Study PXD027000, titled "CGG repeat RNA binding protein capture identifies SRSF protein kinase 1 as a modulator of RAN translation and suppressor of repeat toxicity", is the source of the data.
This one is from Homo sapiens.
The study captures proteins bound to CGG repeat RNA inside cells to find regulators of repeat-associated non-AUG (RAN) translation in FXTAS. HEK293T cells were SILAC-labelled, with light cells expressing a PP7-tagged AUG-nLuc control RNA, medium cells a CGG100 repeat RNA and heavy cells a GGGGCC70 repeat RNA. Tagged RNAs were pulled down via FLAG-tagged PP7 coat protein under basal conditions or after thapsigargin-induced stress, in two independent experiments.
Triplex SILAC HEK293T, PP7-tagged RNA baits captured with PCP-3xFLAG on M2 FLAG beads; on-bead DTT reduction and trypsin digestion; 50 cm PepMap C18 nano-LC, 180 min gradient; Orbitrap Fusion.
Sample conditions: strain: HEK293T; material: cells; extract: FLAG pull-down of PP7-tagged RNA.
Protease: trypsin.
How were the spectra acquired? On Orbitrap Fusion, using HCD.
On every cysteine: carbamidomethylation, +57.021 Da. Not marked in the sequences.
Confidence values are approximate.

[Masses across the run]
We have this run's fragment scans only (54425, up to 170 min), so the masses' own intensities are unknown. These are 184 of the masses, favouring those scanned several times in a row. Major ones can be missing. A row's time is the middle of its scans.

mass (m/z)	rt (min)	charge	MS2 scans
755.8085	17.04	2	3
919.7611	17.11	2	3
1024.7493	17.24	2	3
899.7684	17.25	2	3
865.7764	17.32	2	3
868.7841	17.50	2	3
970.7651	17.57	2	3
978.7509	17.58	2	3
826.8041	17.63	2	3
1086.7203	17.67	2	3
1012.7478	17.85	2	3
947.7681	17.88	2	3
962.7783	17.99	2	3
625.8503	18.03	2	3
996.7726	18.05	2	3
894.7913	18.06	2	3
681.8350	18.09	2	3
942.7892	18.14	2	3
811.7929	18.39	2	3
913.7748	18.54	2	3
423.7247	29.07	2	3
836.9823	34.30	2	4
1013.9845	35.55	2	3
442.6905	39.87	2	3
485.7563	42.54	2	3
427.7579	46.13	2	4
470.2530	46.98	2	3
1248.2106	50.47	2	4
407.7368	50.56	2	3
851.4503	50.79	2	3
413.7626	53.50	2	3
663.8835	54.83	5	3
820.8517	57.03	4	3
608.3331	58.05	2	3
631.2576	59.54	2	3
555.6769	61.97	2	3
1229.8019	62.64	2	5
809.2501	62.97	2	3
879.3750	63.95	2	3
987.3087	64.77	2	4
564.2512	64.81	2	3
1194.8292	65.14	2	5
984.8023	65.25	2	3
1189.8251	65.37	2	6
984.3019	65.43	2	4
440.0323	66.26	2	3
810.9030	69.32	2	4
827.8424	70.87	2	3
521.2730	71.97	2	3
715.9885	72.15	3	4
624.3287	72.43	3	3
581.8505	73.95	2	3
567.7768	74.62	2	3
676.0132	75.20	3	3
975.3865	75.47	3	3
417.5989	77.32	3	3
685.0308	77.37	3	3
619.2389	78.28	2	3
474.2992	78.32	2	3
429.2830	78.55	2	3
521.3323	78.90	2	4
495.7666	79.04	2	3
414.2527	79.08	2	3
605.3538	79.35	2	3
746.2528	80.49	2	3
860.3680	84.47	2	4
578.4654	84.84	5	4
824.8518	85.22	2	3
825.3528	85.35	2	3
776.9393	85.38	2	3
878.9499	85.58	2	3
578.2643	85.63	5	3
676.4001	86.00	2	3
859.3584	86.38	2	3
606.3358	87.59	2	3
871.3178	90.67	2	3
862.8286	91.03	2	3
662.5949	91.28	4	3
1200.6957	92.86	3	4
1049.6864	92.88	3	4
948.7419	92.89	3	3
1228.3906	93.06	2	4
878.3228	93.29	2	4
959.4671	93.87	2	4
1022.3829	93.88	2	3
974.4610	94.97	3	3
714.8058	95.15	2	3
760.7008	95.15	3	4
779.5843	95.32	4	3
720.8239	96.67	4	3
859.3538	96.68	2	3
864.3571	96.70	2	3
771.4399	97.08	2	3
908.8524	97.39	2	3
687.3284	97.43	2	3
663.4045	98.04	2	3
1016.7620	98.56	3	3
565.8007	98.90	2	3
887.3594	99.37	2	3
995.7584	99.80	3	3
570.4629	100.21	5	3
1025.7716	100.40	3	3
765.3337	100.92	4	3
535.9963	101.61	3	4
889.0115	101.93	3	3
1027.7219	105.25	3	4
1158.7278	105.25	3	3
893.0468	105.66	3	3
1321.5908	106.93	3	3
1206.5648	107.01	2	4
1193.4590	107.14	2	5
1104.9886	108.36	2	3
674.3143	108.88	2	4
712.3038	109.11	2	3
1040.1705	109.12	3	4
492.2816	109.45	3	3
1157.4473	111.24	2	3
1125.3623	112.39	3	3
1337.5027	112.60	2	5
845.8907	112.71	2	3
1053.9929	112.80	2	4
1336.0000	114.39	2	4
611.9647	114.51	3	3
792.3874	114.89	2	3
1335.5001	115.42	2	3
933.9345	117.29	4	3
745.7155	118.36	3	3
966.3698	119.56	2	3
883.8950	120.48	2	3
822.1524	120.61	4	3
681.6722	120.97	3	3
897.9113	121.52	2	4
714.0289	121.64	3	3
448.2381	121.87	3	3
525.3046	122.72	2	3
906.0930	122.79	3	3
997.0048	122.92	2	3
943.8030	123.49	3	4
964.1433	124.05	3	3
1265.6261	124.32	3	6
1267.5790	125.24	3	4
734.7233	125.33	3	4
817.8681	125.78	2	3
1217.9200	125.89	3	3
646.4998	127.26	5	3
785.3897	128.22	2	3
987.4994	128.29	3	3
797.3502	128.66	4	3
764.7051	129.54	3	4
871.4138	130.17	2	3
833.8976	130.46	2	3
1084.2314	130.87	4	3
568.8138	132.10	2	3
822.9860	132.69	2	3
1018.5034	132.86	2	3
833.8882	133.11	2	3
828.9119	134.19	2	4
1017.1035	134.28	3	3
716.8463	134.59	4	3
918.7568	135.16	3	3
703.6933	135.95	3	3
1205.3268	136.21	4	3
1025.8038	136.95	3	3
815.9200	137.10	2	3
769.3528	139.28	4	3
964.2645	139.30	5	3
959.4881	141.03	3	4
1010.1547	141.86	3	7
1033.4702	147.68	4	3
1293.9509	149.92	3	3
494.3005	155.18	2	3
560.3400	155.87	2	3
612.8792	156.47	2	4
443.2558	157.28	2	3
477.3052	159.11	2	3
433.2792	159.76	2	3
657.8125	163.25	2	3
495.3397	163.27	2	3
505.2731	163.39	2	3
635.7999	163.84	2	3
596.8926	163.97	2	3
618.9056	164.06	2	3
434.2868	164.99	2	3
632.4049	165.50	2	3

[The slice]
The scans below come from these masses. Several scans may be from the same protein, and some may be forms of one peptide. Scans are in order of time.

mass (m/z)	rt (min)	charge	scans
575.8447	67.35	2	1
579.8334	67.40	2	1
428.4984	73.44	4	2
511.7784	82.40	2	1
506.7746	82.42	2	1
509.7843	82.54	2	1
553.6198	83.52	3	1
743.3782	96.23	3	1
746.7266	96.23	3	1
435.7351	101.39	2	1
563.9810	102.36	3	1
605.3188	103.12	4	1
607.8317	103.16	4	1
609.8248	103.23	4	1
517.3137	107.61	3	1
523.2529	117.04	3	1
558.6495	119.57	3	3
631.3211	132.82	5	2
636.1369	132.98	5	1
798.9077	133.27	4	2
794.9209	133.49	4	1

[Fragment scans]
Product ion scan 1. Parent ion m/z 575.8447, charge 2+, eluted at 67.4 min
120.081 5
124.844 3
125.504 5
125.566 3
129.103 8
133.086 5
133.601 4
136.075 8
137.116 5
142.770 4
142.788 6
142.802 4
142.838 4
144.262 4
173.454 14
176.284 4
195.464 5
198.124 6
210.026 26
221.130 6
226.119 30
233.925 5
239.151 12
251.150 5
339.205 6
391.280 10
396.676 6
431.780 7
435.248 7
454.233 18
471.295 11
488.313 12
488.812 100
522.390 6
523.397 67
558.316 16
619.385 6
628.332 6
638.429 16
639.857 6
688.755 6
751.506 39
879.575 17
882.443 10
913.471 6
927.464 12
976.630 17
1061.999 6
Interpretation: SSPQLDPLR[Label:13C(6)]K[Label:2H(4)] [high]
From: Protein LSM14 homolog A (LSM14A, Q8ND56)
Fragment annotation: 488.81 = y8^2+; 523.40 = y4; 751.51 = y6; 226.12 = int. PQ; 454.23 = int. PQLD; 879.58 = y7; 976.63 = y8; 638.43 = y5; 431.78 = y7-17^2+; 198.12 = int. PQ-28; 339.21 = int. PQL

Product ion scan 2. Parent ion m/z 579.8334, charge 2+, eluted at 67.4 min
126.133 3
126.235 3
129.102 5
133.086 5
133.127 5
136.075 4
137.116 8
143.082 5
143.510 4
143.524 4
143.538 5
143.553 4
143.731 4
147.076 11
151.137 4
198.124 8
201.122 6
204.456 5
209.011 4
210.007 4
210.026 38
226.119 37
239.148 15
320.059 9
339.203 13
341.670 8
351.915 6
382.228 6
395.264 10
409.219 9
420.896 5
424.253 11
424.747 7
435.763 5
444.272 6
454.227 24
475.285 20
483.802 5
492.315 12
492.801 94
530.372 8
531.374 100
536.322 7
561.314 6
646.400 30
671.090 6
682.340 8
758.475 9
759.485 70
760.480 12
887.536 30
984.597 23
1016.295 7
Against scan 1, the neutral mass is about 7.98 Da heavier. Moved by the same mass: scan 1's y4 to 531.37, y5 to 646.40, y6 to 759.49, y7 to 887.54, y8 to 984.60.
Interpretation: SSPQLDPLR[Label:13C(6)15N(4)]K[Label:13C(6)15N(2)] [high]
From: Protein LSM14 homolog A (LSM14A, Q8ND56)
Fragment annotation: 531.37 = y4; 492.80 = y8^2+; 759.49 = y6; 226.12 = int. PQ; 646.40 = y5; 887.54 = y7; 454.23 = int. PQLD; 984.60 = y8; 339.20 = int. PQL; 147.08 = a2; 137.12 = y1-18; 198.12 = int. PQ-28; 536.32 = y9^2+; 444.27 = y7^2+; 435.76 = y7-17^2+; 483.80 = y8-18^2+

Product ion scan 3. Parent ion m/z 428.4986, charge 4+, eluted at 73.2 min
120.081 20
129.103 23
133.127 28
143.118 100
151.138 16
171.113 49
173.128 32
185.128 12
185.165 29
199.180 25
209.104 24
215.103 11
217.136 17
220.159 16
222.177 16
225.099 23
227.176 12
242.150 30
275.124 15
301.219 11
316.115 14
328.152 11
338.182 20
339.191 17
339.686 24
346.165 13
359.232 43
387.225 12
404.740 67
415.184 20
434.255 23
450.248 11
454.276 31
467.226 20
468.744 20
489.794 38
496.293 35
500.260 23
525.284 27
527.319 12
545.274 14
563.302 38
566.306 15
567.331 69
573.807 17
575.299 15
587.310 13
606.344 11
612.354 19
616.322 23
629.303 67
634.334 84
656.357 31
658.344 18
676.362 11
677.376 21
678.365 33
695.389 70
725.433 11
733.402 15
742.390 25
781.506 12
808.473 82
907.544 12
Interpretation: SK[Label:2H(4)]VDEAVAVLQAHHAK[Label:2H(4)] [high]
From: Polyadenylate-binding protein 4 (PABPC4, Q13310)
Fragment annotation: 143.12 = int. AV-28; 634.33 = b6; 808.47 = y7; 695.39 = y6; 567.33 = y5; 404.74 = y7^2+; 171.11 = int. AV; 359.23 = y3; 563.30 = b5; 489.79 = y9^2+; 496.29 = y4; 678.37 = y6-17; 454.28 = y8^2+; 242.15 = int. LQ; 133.13 = y1-18; 339.69 = y6-17^2+; 209.10 = int. AH; 434.26 = b4; 616.32 = b6-18; 415.18 = int. VDEA; 151.14 = y1; 220.16 = b2; 222.18 = y2; 733.40 = b7; 275.12 = int. HH; 316.12 = int. DEA; 346.17 = int. AHH; 907.54 = y8; 301.22 = b3-18; 215.10 = int. VD; 450.25 = int. LQAH; 606.34 = a6

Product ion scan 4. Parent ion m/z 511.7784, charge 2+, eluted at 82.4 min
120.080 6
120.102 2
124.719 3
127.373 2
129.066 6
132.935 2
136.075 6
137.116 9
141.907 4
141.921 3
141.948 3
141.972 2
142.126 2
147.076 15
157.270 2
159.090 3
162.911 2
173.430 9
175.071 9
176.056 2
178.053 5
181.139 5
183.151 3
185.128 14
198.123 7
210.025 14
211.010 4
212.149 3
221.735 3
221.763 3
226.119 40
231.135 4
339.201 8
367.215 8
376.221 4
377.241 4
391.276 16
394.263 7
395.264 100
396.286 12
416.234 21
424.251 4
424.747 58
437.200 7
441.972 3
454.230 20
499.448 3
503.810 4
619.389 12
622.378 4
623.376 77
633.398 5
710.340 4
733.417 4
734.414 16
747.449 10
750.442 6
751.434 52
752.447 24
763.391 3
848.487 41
Relative to scan 2, the neutral mass is about 136.11 Da lighter. Shifted by that mass, divided by the ion's charge: that scan's y4 to 395.26 (y3 here), y6 to 623.38 (y5 here), y7 to 751.43 (y6 here), y7^2+ to 376.22 (y6^2+ here), y8 to 848.49 (y7 here).
Interpretation: SSPQLDPLR[Label:13C(6)15N(4)] [high]
From: Protein LSM14 homolog A (LSM14A, Q8ND56)
Fragment annotation: 395.26 = y3; 623.38 = y5; 424.75 = y7^2+; 751.43 = y6; 848.49 = y7; 226.12 = int. PQ; 416.23 = y7-17^2+; 454.23 = int. PQLD; 734.41 = y6-17; 147.08 = a2; 185.13 = y1; 175.07 = b2; 367.22 = y6-18^2+; 339.20 = int. PQL; 198.12 = int. PQ-28; 733.42 = y6-18; 376.22 = y6^2+

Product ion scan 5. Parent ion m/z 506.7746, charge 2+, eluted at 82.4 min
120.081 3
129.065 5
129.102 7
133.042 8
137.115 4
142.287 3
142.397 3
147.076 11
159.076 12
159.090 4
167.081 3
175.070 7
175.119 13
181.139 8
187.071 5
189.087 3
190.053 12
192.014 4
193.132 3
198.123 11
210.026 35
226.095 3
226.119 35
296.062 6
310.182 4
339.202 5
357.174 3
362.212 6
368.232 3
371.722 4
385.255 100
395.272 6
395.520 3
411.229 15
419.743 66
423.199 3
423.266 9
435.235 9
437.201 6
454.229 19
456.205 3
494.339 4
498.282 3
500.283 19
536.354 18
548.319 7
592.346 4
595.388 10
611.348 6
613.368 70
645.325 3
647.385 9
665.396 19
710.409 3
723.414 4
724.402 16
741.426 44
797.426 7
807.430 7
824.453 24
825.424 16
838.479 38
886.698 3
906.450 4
Relative to scan 4, this peptide measures about 10.01 Da lighter. Shared peaks include scan 4's b2. Moved by the same mass: that scan's y1 to 175.12, y3 to 385.26, y5 to 613.37, y6 to 741.43, y7 to 838.48.
Interpretation: SSPQLDPLR [high]
From: Protein LSM14 homolog A (LSM14A, Q8ND56)
Fragment annotation: 385.26 = y3; 613.37 = y5; 419.74 = y7^2+; 741.43 = y6; 838.48 = y7; 226.12 = int. PQ; 454.23 = int. PQLD; 500.28 = y4; 724.40 = y6-17; 411.23 = y7-17^2+; 175.12 = y1; 147.08 = a2; 198.12 = int. PQ-28; 175.07 = b2; 362.21 = y6-18^2+; 339.20 = int. PQL; 723.41 = y6-18; 368.23 = y3-17; 357.17 = int. QLD

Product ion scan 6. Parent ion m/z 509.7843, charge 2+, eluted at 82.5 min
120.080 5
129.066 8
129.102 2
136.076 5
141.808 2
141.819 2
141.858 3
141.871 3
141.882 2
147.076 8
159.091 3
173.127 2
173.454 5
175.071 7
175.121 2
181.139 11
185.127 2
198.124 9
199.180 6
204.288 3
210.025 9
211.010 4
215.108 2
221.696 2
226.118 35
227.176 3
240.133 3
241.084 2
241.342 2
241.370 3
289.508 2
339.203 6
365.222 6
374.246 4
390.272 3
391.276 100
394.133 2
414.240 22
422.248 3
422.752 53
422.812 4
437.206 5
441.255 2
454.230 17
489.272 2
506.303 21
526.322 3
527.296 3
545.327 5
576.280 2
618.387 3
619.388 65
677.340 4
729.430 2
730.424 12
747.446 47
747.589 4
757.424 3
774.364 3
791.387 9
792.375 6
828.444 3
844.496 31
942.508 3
Compared with scan 5, the neutral mass is about 6.02 Da heavier. Shared peaks include scan 5's b2. Moved by the same mass: scan 5's y1 to 181.14, y3 to 391.28, y4 to 506.30, y5 to 619.39, y6 to 747.45.
Interpretation: SSPQLDPLR[Label:13C(6)] [high]
From: Protein LSM14 homolog A (LSM14A, Q8ND56)
Fragment annotation: 391.28 = y3; 619.39 = y5; 422.75 = y7^2+; 747.45 = y6; 226.12 = int. PQ; 844.50 = y7; 414.24 = y7-17^2+; 506.30 = y4; 454.23 = int. PQLD; 730.42 = y6-17; 181.14 = y1; 198.12 = int. PQ-28; 147.08 = a2; 175.07 = b2; 365.22 = y6-18^2+; 339.20 = int. PQL; 374.25 = y3-17; 489.27 = y4-17; 729.43 = y6-18

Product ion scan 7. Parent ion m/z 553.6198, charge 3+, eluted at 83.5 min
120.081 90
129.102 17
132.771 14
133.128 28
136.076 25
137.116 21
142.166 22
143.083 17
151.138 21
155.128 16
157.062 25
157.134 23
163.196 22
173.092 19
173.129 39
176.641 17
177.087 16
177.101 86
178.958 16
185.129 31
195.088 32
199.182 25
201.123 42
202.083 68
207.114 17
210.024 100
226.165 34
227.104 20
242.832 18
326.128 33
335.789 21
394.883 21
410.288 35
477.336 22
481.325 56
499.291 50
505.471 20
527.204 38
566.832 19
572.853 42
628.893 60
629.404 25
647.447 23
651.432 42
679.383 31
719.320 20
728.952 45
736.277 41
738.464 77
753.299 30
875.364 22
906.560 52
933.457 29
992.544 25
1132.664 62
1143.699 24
Interpretation: SNMGHPEPASGLAALAK[Label:13C(6)15N(2)] [high]
From: Fatty acid synthase (FASN, P49327)
Fragment annotation: 738.46 = y8; 202.08 = b2; 1132.66 = y12; 481.33 = y5; 906.56 = y10; 651.43 = y7; 736.28 = b7-17; 527.20 = b5; 410.29 = y4; 226.17 = y2; 326.13 = int. MGH; 753.30 = b7; 137.12 = y1-18; 566.83 = y12^2+; 155.13 = y1

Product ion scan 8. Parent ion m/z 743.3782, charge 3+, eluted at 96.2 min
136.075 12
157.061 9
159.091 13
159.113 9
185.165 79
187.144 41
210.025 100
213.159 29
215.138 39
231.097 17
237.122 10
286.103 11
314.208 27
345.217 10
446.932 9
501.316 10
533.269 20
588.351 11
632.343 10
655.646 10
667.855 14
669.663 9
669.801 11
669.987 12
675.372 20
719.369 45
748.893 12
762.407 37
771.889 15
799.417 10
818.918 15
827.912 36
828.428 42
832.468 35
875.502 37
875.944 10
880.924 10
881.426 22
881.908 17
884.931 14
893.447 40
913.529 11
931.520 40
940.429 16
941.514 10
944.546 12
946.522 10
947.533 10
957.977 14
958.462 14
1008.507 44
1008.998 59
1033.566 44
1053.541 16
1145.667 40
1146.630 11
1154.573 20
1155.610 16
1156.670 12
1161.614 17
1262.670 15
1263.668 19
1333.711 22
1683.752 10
Interpretation: LVTEMGTYATQSALSSSRPTK [high]
From: Coatomer subunit beta (COPB1, P53618)
Fragment annotation: 185.17 = a2; 1008.51 = y19^2+; 1033.57 = y10; 893.45 = y17^2+; 875.50 = y8; 762.41 = y7; 827.91 = y16^2+; 213.16 = b2; 314.21 = b3; 1333.71 = y13; 675.37 = y6; 1263.67 = y12 iso1; 1161.61 = y11; 818.92 = y16-18^2+; 1262.67 = y12; 884.93 = y17-17^2+; 957.98 = y18^2+; 748.89 = y14^2+; 136.08 = immonium Y; 588.35 = y5; 799.42 = y15^2+; 947.53 = y9 iso1; 345.22 = y3; 946.52 = y9; 501.32 = y4

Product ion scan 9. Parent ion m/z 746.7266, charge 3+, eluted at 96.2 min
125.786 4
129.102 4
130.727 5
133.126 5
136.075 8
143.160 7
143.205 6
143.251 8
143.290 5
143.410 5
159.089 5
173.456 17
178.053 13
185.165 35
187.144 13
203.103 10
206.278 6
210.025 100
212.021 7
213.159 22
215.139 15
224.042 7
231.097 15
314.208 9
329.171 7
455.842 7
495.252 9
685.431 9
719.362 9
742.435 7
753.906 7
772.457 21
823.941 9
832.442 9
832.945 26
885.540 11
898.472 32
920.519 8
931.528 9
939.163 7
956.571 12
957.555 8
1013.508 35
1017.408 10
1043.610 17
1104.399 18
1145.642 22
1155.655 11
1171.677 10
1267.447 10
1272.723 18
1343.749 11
Against scan 8, the neutral mass is about 10.05 Da heavier. Shared peaks include scan 8's b2 and b3. Moved by the same mass: scan 8's y6 to 685.43, y7 to 772.46, y8 to 885.54, y9 to 956.57, y10 to 1043.61.
Interpretation: LVTEMGTYATQSALSSSR[Label:13C(6)]PTK[Label:2H(4)] [high]
From: Coatomer subunit beta (COPB1, P53618)
Fragment annotation: 1013.51 = y19^2+; 185.17 = a2; 898.47 = y17^2+; 832.95 = y16^2+; 213.16 = b2; 772.46 = y7; 1272.72 = y12; 1043.61 = y10; 231.10 = int. TE; 956.57 = y9; 1343.75 = y13; 885.54 = y8; 203.10 = int. TE-28; 1171.68 = y11; 314.21 = b3; 685.43 = y6; 823.94 = y16-18^2+; 136.08 = immonium Y; 753.91 = y14^2+; 133.13 = y1-18

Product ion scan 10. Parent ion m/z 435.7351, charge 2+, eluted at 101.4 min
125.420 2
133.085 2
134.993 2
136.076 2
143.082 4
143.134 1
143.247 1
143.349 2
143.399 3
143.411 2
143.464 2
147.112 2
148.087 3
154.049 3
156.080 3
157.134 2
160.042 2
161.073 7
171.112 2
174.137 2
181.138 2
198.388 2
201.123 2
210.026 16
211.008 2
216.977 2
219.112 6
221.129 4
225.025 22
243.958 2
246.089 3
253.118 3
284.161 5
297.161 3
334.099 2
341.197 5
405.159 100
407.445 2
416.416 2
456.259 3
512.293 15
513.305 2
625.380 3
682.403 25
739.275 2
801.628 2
Interpretation: GMGLSLMR[Label:13C(6)] [high]
From: Fatty acid synthase (FASN, P49327)
Fragment annotation: 682.40 = y6; 512.29 = y4; 161.07 = a2; 625.38 = y5; 246.09 = b3; 181.14 = y1

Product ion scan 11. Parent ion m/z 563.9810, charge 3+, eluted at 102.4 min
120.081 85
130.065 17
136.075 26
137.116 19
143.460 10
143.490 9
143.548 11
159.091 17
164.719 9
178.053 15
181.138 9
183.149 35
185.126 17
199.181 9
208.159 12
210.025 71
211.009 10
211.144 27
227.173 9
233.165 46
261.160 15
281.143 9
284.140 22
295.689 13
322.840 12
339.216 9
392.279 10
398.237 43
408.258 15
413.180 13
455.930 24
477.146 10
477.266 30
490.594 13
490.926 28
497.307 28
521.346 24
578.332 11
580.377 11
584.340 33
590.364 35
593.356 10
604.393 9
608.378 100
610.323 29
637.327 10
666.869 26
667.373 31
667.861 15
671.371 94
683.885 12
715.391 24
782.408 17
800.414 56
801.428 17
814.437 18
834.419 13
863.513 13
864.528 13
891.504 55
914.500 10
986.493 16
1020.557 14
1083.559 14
Interpretation: LFPLIQTM[Oxidation]HSNLAGK[Label:2H(4)] [low]
From: Polyadenylate-binding protein 4 (PABPC4, Q13310), if the peptide is right
Fragment annotation: 120.08 = immonium F; 233.17 = a2; 667.37 = y12^2+ iso1; 477.27 = y13^3+; 610.32 = y11^2+; 666.87 = y12^2+; 715.39 = y13^2+; 261.16 = b2; 208.16 = y2; 593.36 = y6; 914.50 = y9-64; 392.28 = y4

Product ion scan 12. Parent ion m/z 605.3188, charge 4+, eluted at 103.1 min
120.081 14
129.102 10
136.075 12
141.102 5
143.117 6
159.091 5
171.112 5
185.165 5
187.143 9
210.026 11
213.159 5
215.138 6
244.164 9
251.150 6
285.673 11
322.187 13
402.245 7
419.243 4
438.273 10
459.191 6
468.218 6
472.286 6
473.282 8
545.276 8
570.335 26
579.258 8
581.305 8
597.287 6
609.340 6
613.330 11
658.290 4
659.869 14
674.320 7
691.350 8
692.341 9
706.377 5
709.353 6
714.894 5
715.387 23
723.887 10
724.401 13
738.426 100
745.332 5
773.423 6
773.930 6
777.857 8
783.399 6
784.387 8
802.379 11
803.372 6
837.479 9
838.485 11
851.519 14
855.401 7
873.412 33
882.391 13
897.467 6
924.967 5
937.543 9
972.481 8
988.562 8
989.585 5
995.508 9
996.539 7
Interpretation: KSPTMEQAVQTASAHLPAPAAVGR [high]
From: Protein LSM14 homolog A (LSM14A, Q8ND56)
Fragment annotation: 738.43 = y8; 873.41 = b8; 570.34 = y6; 715.39 = y15-17^2+; 851.52 = y9; 659.87 = y14^2+; 322.19 = int. AHL; 285.67 = y6^2+; 802.38 = b7; 723.89 = y15^2+; 972.48 = b9; 473.28 = y5; 545.28 = b5; 988.56 = y10; 784.39 = b15^2+; 402.25 = y4; 674.32 = b6; 855.40 = b8-18; 251.15 = int. HL; 773.93 = y16^2+ iso1; 143.12 = int. AV-28; 459.19 = int. PTME; 609.34 = y13^2+; 773.42 = y16^2+; 924.97 = b18^2+; 171.11 = int. AV; 714.89 = y15-18^2+; 658.29 = int. PTMEQA

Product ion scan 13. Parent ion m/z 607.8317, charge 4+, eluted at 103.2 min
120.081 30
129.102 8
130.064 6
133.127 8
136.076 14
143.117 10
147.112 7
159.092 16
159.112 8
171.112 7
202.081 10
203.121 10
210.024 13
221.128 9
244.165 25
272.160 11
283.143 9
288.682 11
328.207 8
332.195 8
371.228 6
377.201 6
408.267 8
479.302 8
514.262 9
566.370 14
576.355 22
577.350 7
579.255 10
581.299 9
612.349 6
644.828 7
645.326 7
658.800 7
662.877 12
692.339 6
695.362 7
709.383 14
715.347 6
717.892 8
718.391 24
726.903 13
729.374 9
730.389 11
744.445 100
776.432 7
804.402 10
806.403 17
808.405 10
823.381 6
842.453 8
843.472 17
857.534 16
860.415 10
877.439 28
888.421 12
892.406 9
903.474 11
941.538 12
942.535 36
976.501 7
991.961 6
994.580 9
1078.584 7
Interpretation: K[Label:2H(4)]SPTMEQAVQTASAHLPAPAAVGR[Label:13C(6)] [high]
From: Protein LSM14 homolog A (LSM14A, Q8ND56)
Fragment annotation: 744.45 = y8; 877.44 = b8; 718.39 = y15-17^2+; 576.36 = y6; 806.40 = b7; 857.53 = y9; 726.90 = y15^2+; 662.88 = y14^2+; 288.68 = y6^2+; 860.42 = b8-17; 143.12 = int. AV-28; 994.58 = y10; 332.20 = y10^3+; 717.89 = y15-18^2+; 408.27 = y4; 159.11 = b3^2+; 479.30 = y5; 776.43 = y16^2+; 976.50 = b9; 171.11 = int. AV; 612.35 = y13^2+

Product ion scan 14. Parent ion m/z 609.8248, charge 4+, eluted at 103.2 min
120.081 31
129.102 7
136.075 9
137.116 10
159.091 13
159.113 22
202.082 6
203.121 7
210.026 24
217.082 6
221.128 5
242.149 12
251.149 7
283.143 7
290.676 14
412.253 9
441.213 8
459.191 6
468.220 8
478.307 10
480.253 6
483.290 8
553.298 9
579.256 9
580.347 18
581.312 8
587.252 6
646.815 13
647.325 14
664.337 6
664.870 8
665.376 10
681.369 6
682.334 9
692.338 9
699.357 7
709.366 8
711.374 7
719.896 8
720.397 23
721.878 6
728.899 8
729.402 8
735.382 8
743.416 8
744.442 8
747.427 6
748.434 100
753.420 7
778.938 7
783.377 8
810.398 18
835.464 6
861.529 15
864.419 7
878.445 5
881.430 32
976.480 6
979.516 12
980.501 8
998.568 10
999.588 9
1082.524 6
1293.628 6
Interpretation: K[Label:13C(6)15N(2)]SPTMEQAVQTASAHLPAPAAVGR[Label:13C(6)15N(4)] [high]
From: Protein LSM14 homolog A (LSM14A, Q8ND56)
Fragment annotation: 748.43 = y8; 881.43 = b8; 720.40 = y15-17^2+; 580.35 = y6; 810.40 = b7; 861.53 = y9; 290.68 = y6^2+; 242.15 = y2; 665.38 = y14^2+ iso1; 998.57 = y10; 682.33 = b6; 412.25 = y4; 553.30 = b5; 729.40 = y15^2+ iso1; 719.90 = y15-18^2+; 664.87 = y14^2+; 728.90 = y15^2+; 483.29 = y5; 441.21 = b8^2+; 980.50 = b9; 699.36 = b21^3+; 251.15 = int. HL; 459.19 = int. PTME; 587.25 = int. PTMEQ

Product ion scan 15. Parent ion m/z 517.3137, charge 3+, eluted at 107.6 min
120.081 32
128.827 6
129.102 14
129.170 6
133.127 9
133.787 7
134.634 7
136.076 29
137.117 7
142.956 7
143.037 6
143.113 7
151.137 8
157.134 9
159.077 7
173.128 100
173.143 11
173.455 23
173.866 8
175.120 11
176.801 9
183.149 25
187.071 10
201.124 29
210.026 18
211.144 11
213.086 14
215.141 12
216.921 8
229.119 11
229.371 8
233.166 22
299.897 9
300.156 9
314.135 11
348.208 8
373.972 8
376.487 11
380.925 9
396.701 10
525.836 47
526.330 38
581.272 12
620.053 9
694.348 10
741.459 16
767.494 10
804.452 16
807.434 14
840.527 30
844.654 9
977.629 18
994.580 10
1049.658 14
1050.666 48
Interpretation: SLGEIPIVESEIK[Label:2H(4)]K[Label:2H(4)] [medium]
From: Coatomer subunit beta (COPB1, P53618), if the peptide is right
Fragment annotation: 173.13 = a2; 1050.67 = y9; 525.84 = y9^2+; 840.53 = y7; 201.12 = b2; 741.46 = y6; 133.13 = y1-18; 300.16 = int. LGE; 151.14 = y1

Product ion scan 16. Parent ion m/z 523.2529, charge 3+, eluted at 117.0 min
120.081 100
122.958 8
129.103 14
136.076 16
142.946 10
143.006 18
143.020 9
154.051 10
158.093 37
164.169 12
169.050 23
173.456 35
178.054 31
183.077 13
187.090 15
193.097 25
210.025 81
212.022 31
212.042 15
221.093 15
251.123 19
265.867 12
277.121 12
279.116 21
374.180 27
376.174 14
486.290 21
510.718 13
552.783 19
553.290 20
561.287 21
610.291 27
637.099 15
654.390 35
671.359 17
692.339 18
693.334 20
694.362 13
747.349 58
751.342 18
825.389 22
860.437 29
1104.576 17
Interpretation: NAFMMLIHADQDR[Label:13C(6)] [low]
From: Coatomer subunit beta (COPB1, P53618), if the peptide is right
Fragment annotation: 120.08 = immonium F; 747.35 = y6; 158.09 = a2; 860.44 = y7; 610.29 = y5; 374.18 = y6^2+; 552.78 = y9^2+; 1104.58 = y9; 376.17 = int. MML

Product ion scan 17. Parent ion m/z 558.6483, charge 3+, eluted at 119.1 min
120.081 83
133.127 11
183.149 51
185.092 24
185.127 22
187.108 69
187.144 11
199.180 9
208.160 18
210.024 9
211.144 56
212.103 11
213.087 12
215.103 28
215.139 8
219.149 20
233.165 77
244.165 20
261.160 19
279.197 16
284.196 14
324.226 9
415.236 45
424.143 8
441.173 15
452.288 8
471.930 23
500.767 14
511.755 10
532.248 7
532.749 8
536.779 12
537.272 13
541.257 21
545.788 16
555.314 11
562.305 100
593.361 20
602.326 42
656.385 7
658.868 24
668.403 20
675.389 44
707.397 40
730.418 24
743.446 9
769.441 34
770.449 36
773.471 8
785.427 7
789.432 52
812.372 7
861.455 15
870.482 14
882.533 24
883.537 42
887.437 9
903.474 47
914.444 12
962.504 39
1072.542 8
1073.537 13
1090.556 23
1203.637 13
Interpretation: LFPLIQTMHSNLAGK[Label:2H(4)] [high]
From: Polyadenylate-binding protein 4 (PABPC4, Q13310)
Fragment annotation: 120.08 = immonium F; 233.17 = a2; 602.33 = y11^2+; 707.40 = y13^2+; 962.50 = y9; 730.42 = y7; 658.87 = y12^2+; 1090.56 = y10; 471.93 = y13^3+; 593.36 = y6; 261.16 = b2; 208.16 = y2; 545.79 = y10^2+; 279.20 = y3; 861.46 = y8; 1073.54 = y10-17; 537.27 = y10-17^2+; 1203.64 = y11; 536.78 = y10-18^2+; 133.13 = y1-18; 324.23 = int. PLI; 452.29 = int. PLIQ; 1072.54 = y10-18

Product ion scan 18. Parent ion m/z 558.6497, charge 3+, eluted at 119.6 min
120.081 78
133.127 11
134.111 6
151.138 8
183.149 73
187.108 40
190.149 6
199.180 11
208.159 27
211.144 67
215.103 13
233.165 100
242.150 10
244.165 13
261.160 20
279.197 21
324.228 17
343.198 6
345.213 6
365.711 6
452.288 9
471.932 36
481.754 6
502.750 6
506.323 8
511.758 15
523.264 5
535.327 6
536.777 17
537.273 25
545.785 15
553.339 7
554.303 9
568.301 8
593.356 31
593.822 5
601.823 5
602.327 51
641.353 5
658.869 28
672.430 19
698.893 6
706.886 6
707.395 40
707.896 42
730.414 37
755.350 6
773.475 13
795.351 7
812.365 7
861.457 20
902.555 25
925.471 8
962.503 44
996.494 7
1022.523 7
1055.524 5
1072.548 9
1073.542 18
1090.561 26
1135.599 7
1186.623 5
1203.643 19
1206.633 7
The same precursor as scan 17. Recurring here: that scan's y9, y10, y10^2+, y11, y11^2+, y12^2+, y13^2+ and y13^3+.
Interpretation: LFPLIQTMHSNLAGK[Label:2H(4)] [high]
From: Polyadenylate-binding protein 4 (PABPC4, Q13310)
Fragment annotation: 233.17 = a2; 120.08 = immonium F; 183.15 = int. PL-28; 211.14 = int. PL; 602.33 = y11^2+; 962.50 = y9; 707.90 = y13^2+ iso1; 707.40 = y13^2+; 730.41 = y7; 471.93 = y13^3+; 593.36 = y6; 658.87 = y12^2+; 208.16 = y2; 1090.56 = y10; 537.27 = y10-17^2+; 279.20 = y3; 261.16 = b2; 861.46 = y8; 1203.64 = y11; 1073.54 = y10-17; 536.78 = y10-18^2+; 324.23 = int. PLI; 545.79 = y10^2+; 133.13 = y1-18; 242.15 = int. IQ; 1072.55 = y10-18; 452.29 = int. PLIQ; 506.32 = y5; 151.14 = y1; 553.34 = int. PLIQT; 365.71 = y7^2+; 343.20 = int. IQT; 481.75 = y9^2+; 190.15 = y2-18; 134.11 = y1-17; 1186.62 = y11-17

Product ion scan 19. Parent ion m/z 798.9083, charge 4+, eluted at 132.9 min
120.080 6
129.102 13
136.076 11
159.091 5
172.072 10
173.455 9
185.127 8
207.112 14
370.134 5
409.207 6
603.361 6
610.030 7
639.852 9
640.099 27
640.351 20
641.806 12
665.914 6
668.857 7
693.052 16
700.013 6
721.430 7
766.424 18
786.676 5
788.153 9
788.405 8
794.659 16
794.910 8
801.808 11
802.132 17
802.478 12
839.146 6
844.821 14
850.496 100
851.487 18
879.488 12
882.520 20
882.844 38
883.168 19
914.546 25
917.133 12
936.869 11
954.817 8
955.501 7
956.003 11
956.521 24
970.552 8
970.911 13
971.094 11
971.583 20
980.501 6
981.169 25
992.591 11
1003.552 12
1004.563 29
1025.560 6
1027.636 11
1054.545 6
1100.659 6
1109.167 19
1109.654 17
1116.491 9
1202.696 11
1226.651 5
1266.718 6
Interpretation: unidentified

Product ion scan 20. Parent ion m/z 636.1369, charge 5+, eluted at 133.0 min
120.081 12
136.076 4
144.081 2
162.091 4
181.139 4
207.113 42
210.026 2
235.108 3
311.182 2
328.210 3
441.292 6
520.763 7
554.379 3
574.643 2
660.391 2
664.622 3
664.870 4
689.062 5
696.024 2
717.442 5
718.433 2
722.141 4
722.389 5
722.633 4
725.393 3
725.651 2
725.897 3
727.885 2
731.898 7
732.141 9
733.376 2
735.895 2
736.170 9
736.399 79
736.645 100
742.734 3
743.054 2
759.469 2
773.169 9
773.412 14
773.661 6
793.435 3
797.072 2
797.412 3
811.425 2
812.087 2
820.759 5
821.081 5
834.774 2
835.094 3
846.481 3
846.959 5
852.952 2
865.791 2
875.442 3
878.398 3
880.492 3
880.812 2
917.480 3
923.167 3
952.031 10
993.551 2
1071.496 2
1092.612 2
Interpretation: SFGTEDR[Label:13C(6)]PTDR[Label:13C(6)]PIPPR[Label:13C(6)]DEVFEYIIFR[Label:13C(6)] [high]
From: Protein LSM14 homolog A (LSM14A, Q8ND56)
Fragment annotation: 207.11 = a2; 120.08 = immonium F; 952.03 = y15^2+; 441.29 = y3; 846.96 = y13^2+; 717.44 = y5; 820.76 = b21^3+; 689.06 = y16^3+; 181.14 = y1; 136.08 = immonium Y; 846.48 = y6; 793.44 = y19^3+; 328.21 = y2; 235.11 = b2; 554.38 = y4; 878.40 = b8-18; 311.18 = y2-17; 993.55 = y7; 1092.61 = y8

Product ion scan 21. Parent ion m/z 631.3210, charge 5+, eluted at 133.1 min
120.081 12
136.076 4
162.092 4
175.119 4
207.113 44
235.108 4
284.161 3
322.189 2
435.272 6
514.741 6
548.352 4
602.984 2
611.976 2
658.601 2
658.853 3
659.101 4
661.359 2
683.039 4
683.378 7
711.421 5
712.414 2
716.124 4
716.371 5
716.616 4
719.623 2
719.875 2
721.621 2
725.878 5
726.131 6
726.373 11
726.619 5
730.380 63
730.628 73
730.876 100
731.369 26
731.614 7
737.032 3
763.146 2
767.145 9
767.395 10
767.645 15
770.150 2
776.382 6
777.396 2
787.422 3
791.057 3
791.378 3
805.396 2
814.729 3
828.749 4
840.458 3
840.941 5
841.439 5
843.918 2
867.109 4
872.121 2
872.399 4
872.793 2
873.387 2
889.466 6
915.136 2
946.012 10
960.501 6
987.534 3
Interpretation: SFGTEDRPTDRPIPPRDEVFEYIIFR [fairly high]
From: Protein LSM14 homolog A (LSM14A, Q8ND56)
Fragment annotation: 207.11 = a2; 120.08 = immonium F; 946.01 = y15^2+; 683.38 = y16^3+ iso1; 435.27 = y3; 776.38 = b14-18^2+; 841.44 = y13^2+ iso1; 711.42 = y5; 840.94 = y13^2+; 136.08 = immonium Y; 175.12 = y1; 683.04 = y16^3+; 235.11 = b2; 548.35 = y4; 872.40 = b8-18; 814.73 = b21^3+; 787.42 = y19^3+; 987.53 = y7; 840.46 = y6; 873.39 = b8-17; 322.19 = y2

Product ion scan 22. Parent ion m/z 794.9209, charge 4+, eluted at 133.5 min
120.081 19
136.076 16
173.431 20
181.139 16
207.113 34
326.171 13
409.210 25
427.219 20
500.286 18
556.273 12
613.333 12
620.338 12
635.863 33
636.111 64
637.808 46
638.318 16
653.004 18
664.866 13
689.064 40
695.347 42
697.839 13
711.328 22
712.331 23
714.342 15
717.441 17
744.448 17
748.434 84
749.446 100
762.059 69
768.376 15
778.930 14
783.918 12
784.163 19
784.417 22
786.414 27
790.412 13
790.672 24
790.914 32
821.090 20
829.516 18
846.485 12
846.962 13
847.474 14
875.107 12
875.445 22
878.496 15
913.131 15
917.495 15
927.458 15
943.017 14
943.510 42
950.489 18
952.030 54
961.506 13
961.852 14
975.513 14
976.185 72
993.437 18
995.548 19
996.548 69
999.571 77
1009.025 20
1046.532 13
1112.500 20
Same neutral mass as scan 20, in a different charge state. Recurring here: scan 20's y1, y5, y6, y13^2+, y15^2+ and y16^3+.
Interpretation: SFGTEDR[Label:13C(6)]PTDR[Label:13C(6)]PIPPR[Label:13C(6)]DEVFEYIIFR[Label:13C(6)] [fairly high]
From: Protein LSM14 homolog A (LSM14A, Q8ND56)
Fragment annotation: 952.03 = y15^2+; 637.81 = b11^2+; 943.51 = y15-17^2+; 689.06 = y16^3+; 207.11 = a2; 790.67 = p-17^4+; 875.45 = b22^3+ iso1; 1112.50 = b10; 120.08 = immonium F; 950.49 = b24^3+; 717.44 = y5; 136.08 = immonium Y; 181.14 = y1; 847.47 = y20^3+; 943.02 = y15-18^2+; 790.41 = p-18^4+; 846.96 = y13^2+; 846.49 = y6; 875.11 = b22^3+

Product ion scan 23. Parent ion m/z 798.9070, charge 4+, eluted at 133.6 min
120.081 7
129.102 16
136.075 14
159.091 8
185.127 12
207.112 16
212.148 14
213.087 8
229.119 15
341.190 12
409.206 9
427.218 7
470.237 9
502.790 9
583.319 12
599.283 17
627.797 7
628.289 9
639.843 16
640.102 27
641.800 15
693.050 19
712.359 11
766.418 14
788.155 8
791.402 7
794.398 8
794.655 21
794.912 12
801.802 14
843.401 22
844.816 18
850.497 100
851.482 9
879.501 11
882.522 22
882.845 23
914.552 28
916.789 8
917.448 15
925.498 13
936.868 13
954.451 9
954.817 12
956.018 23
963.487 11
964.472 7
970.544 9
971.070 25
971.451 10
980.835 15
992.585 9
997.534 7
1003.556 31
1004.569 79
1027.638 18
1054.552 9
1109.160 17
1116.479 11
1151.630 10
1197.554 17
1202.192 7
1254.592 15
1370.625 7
Interpretation: SFGTEDR[Label:13C(6)15N(4)]PTDR[Label:13C(6)15N(4)]PIPPR[Label:13C(6)15N(4)]DEVFEYIIFR[Label:13C(6)15N(4)] [low]
From: Protein LSM14 homolog A (LSM14A, Q8ND56), if the peptide is right
Fragment annotation: 956.02 = y15^2+; 794.66 = p-17^4+; 693.05 = y16^3+; 207.11 = a2; 641.80 = b11^2+; 136.08 = immonium Y; 794.91 = p-17^4+ iso1; 185.13 = y1; 1116.48 = b10; 916.79 = b23^3+; 120.08 = immonium F; 997.53 = y7

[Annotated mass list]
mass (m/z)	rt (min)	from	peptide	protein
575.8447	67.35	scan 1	SSPQLDPLR[Label:13C(6)]K[Label:2H(4)]	LSM14A
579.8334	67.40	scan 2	SSPQLDPLR[Label:13C(6)15N(4)]K[Label:13C(6)15N(2)]	LSM14A
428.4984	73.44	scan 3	SK[Label:2H(4)]VDEAVAVLQAHHAK[Label:2H(4)]	PABPC4
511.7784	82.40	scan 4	SSPQLDPLR[Label:13C(6)15N(4)]	LSM14A
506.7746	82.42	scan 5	SSPQLDPLR	LSM14A
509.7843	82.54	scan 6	SSPQLDPLR[Label:13C(6)]	LSM14A
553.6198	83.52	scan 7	SNMGHPEPASGLAALAK[Label:13C(6)15N(2)]	FASN
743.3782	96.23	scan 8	LVTEMGTYATQSALSSSRPTK	COPB1
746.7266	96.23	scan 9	LVTEMGTYATQSALSSSR[Label:13C(6)]PTK[Label:2H(4)]	COPB1
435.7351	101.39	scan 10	GMGLSLMR[Label:13C(6)]	FASN
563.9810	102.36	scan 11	LFPLIQTM[Oxidation]HSNLAGK[Label:2H(4)] (uncertain)	PABPC4, if the peptide is right
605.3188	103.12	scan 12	KSPTMEQAVQTASAHLPAPAAVGR	LSM14A
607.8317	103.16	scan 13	K[Label:2H(4)]SPTMEQAVQTASAHLPAPAAVGR[Label:13C(6)]	LSM14A
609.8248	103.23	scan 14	K[Label:13C(6)15N(2)]SPTMEQAVQTASAHLPAPAAVGR[Label:13C(6)15N(4)]	LSM14A
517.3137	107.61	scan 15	SLGEIPIVESEIK[Label:2H(4)]K[Label:2H(4)] (uncertain)	COPB1, if the peptide is right
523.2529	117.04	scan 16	NAFMMLIHADQDR[Label:13C(6)] (uncertain)	COPB1, if the peptide is right
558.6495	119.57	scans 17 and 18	LFPLIQTMHSNLAGK[Label:2H(4)]	PABPC4
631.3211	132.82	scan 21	SFGTEDRPTDRPIPPRDEVFEYIIFR	LSM14A
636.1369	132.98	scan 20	SFGTEDR[Label:13C(6)]PTDR[Label:13C(6)]PIPPR[Label:13C(6)]DEVFEYIIFR[Label:13C(6)]	LSM14A
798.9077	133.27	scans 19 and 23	SFGTEDR[Label:13C(6)15N(4)]PTDR[Label:13C(6)15N(4)]PIPPR[Label:13C(6)15N(4)]DEVFEYIIFR[Label:13C(6)15N(4)] (uncertain)	LSM14A, if the peptide is right
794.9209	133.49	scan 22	SFGTEDR[Label:13C(6)]PTDR[Label:13C(6)]PIPPR[Label:13C(6)]DEVFEYIIFR[Label:13C(6)]	LSM14A

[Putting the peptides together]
- Scans 1, 2, 4, 5, 6, 12, 13, 14, 20, 21 and 22: 4 peptides of Protein LSM14 homolog A (LSM14A, Q8ND56). These scans cover residues 43-68 and 182-214 of its 463 residues. Scan 23 may belong here too.
- Scans 3, 17 and 18: 2 peptides of Polyadenylate-binding protein 4 (PABPC4, Q13310). These scans cover residues 575-589 and 614-629 of its 644 residues. Scan 11 may belong here too.
- Scans 7 and 10: 2 peptides of Fatty acid synthase (FASN, P49327). These scans cover residues 327-343 and 505-512 of its 2511 residues.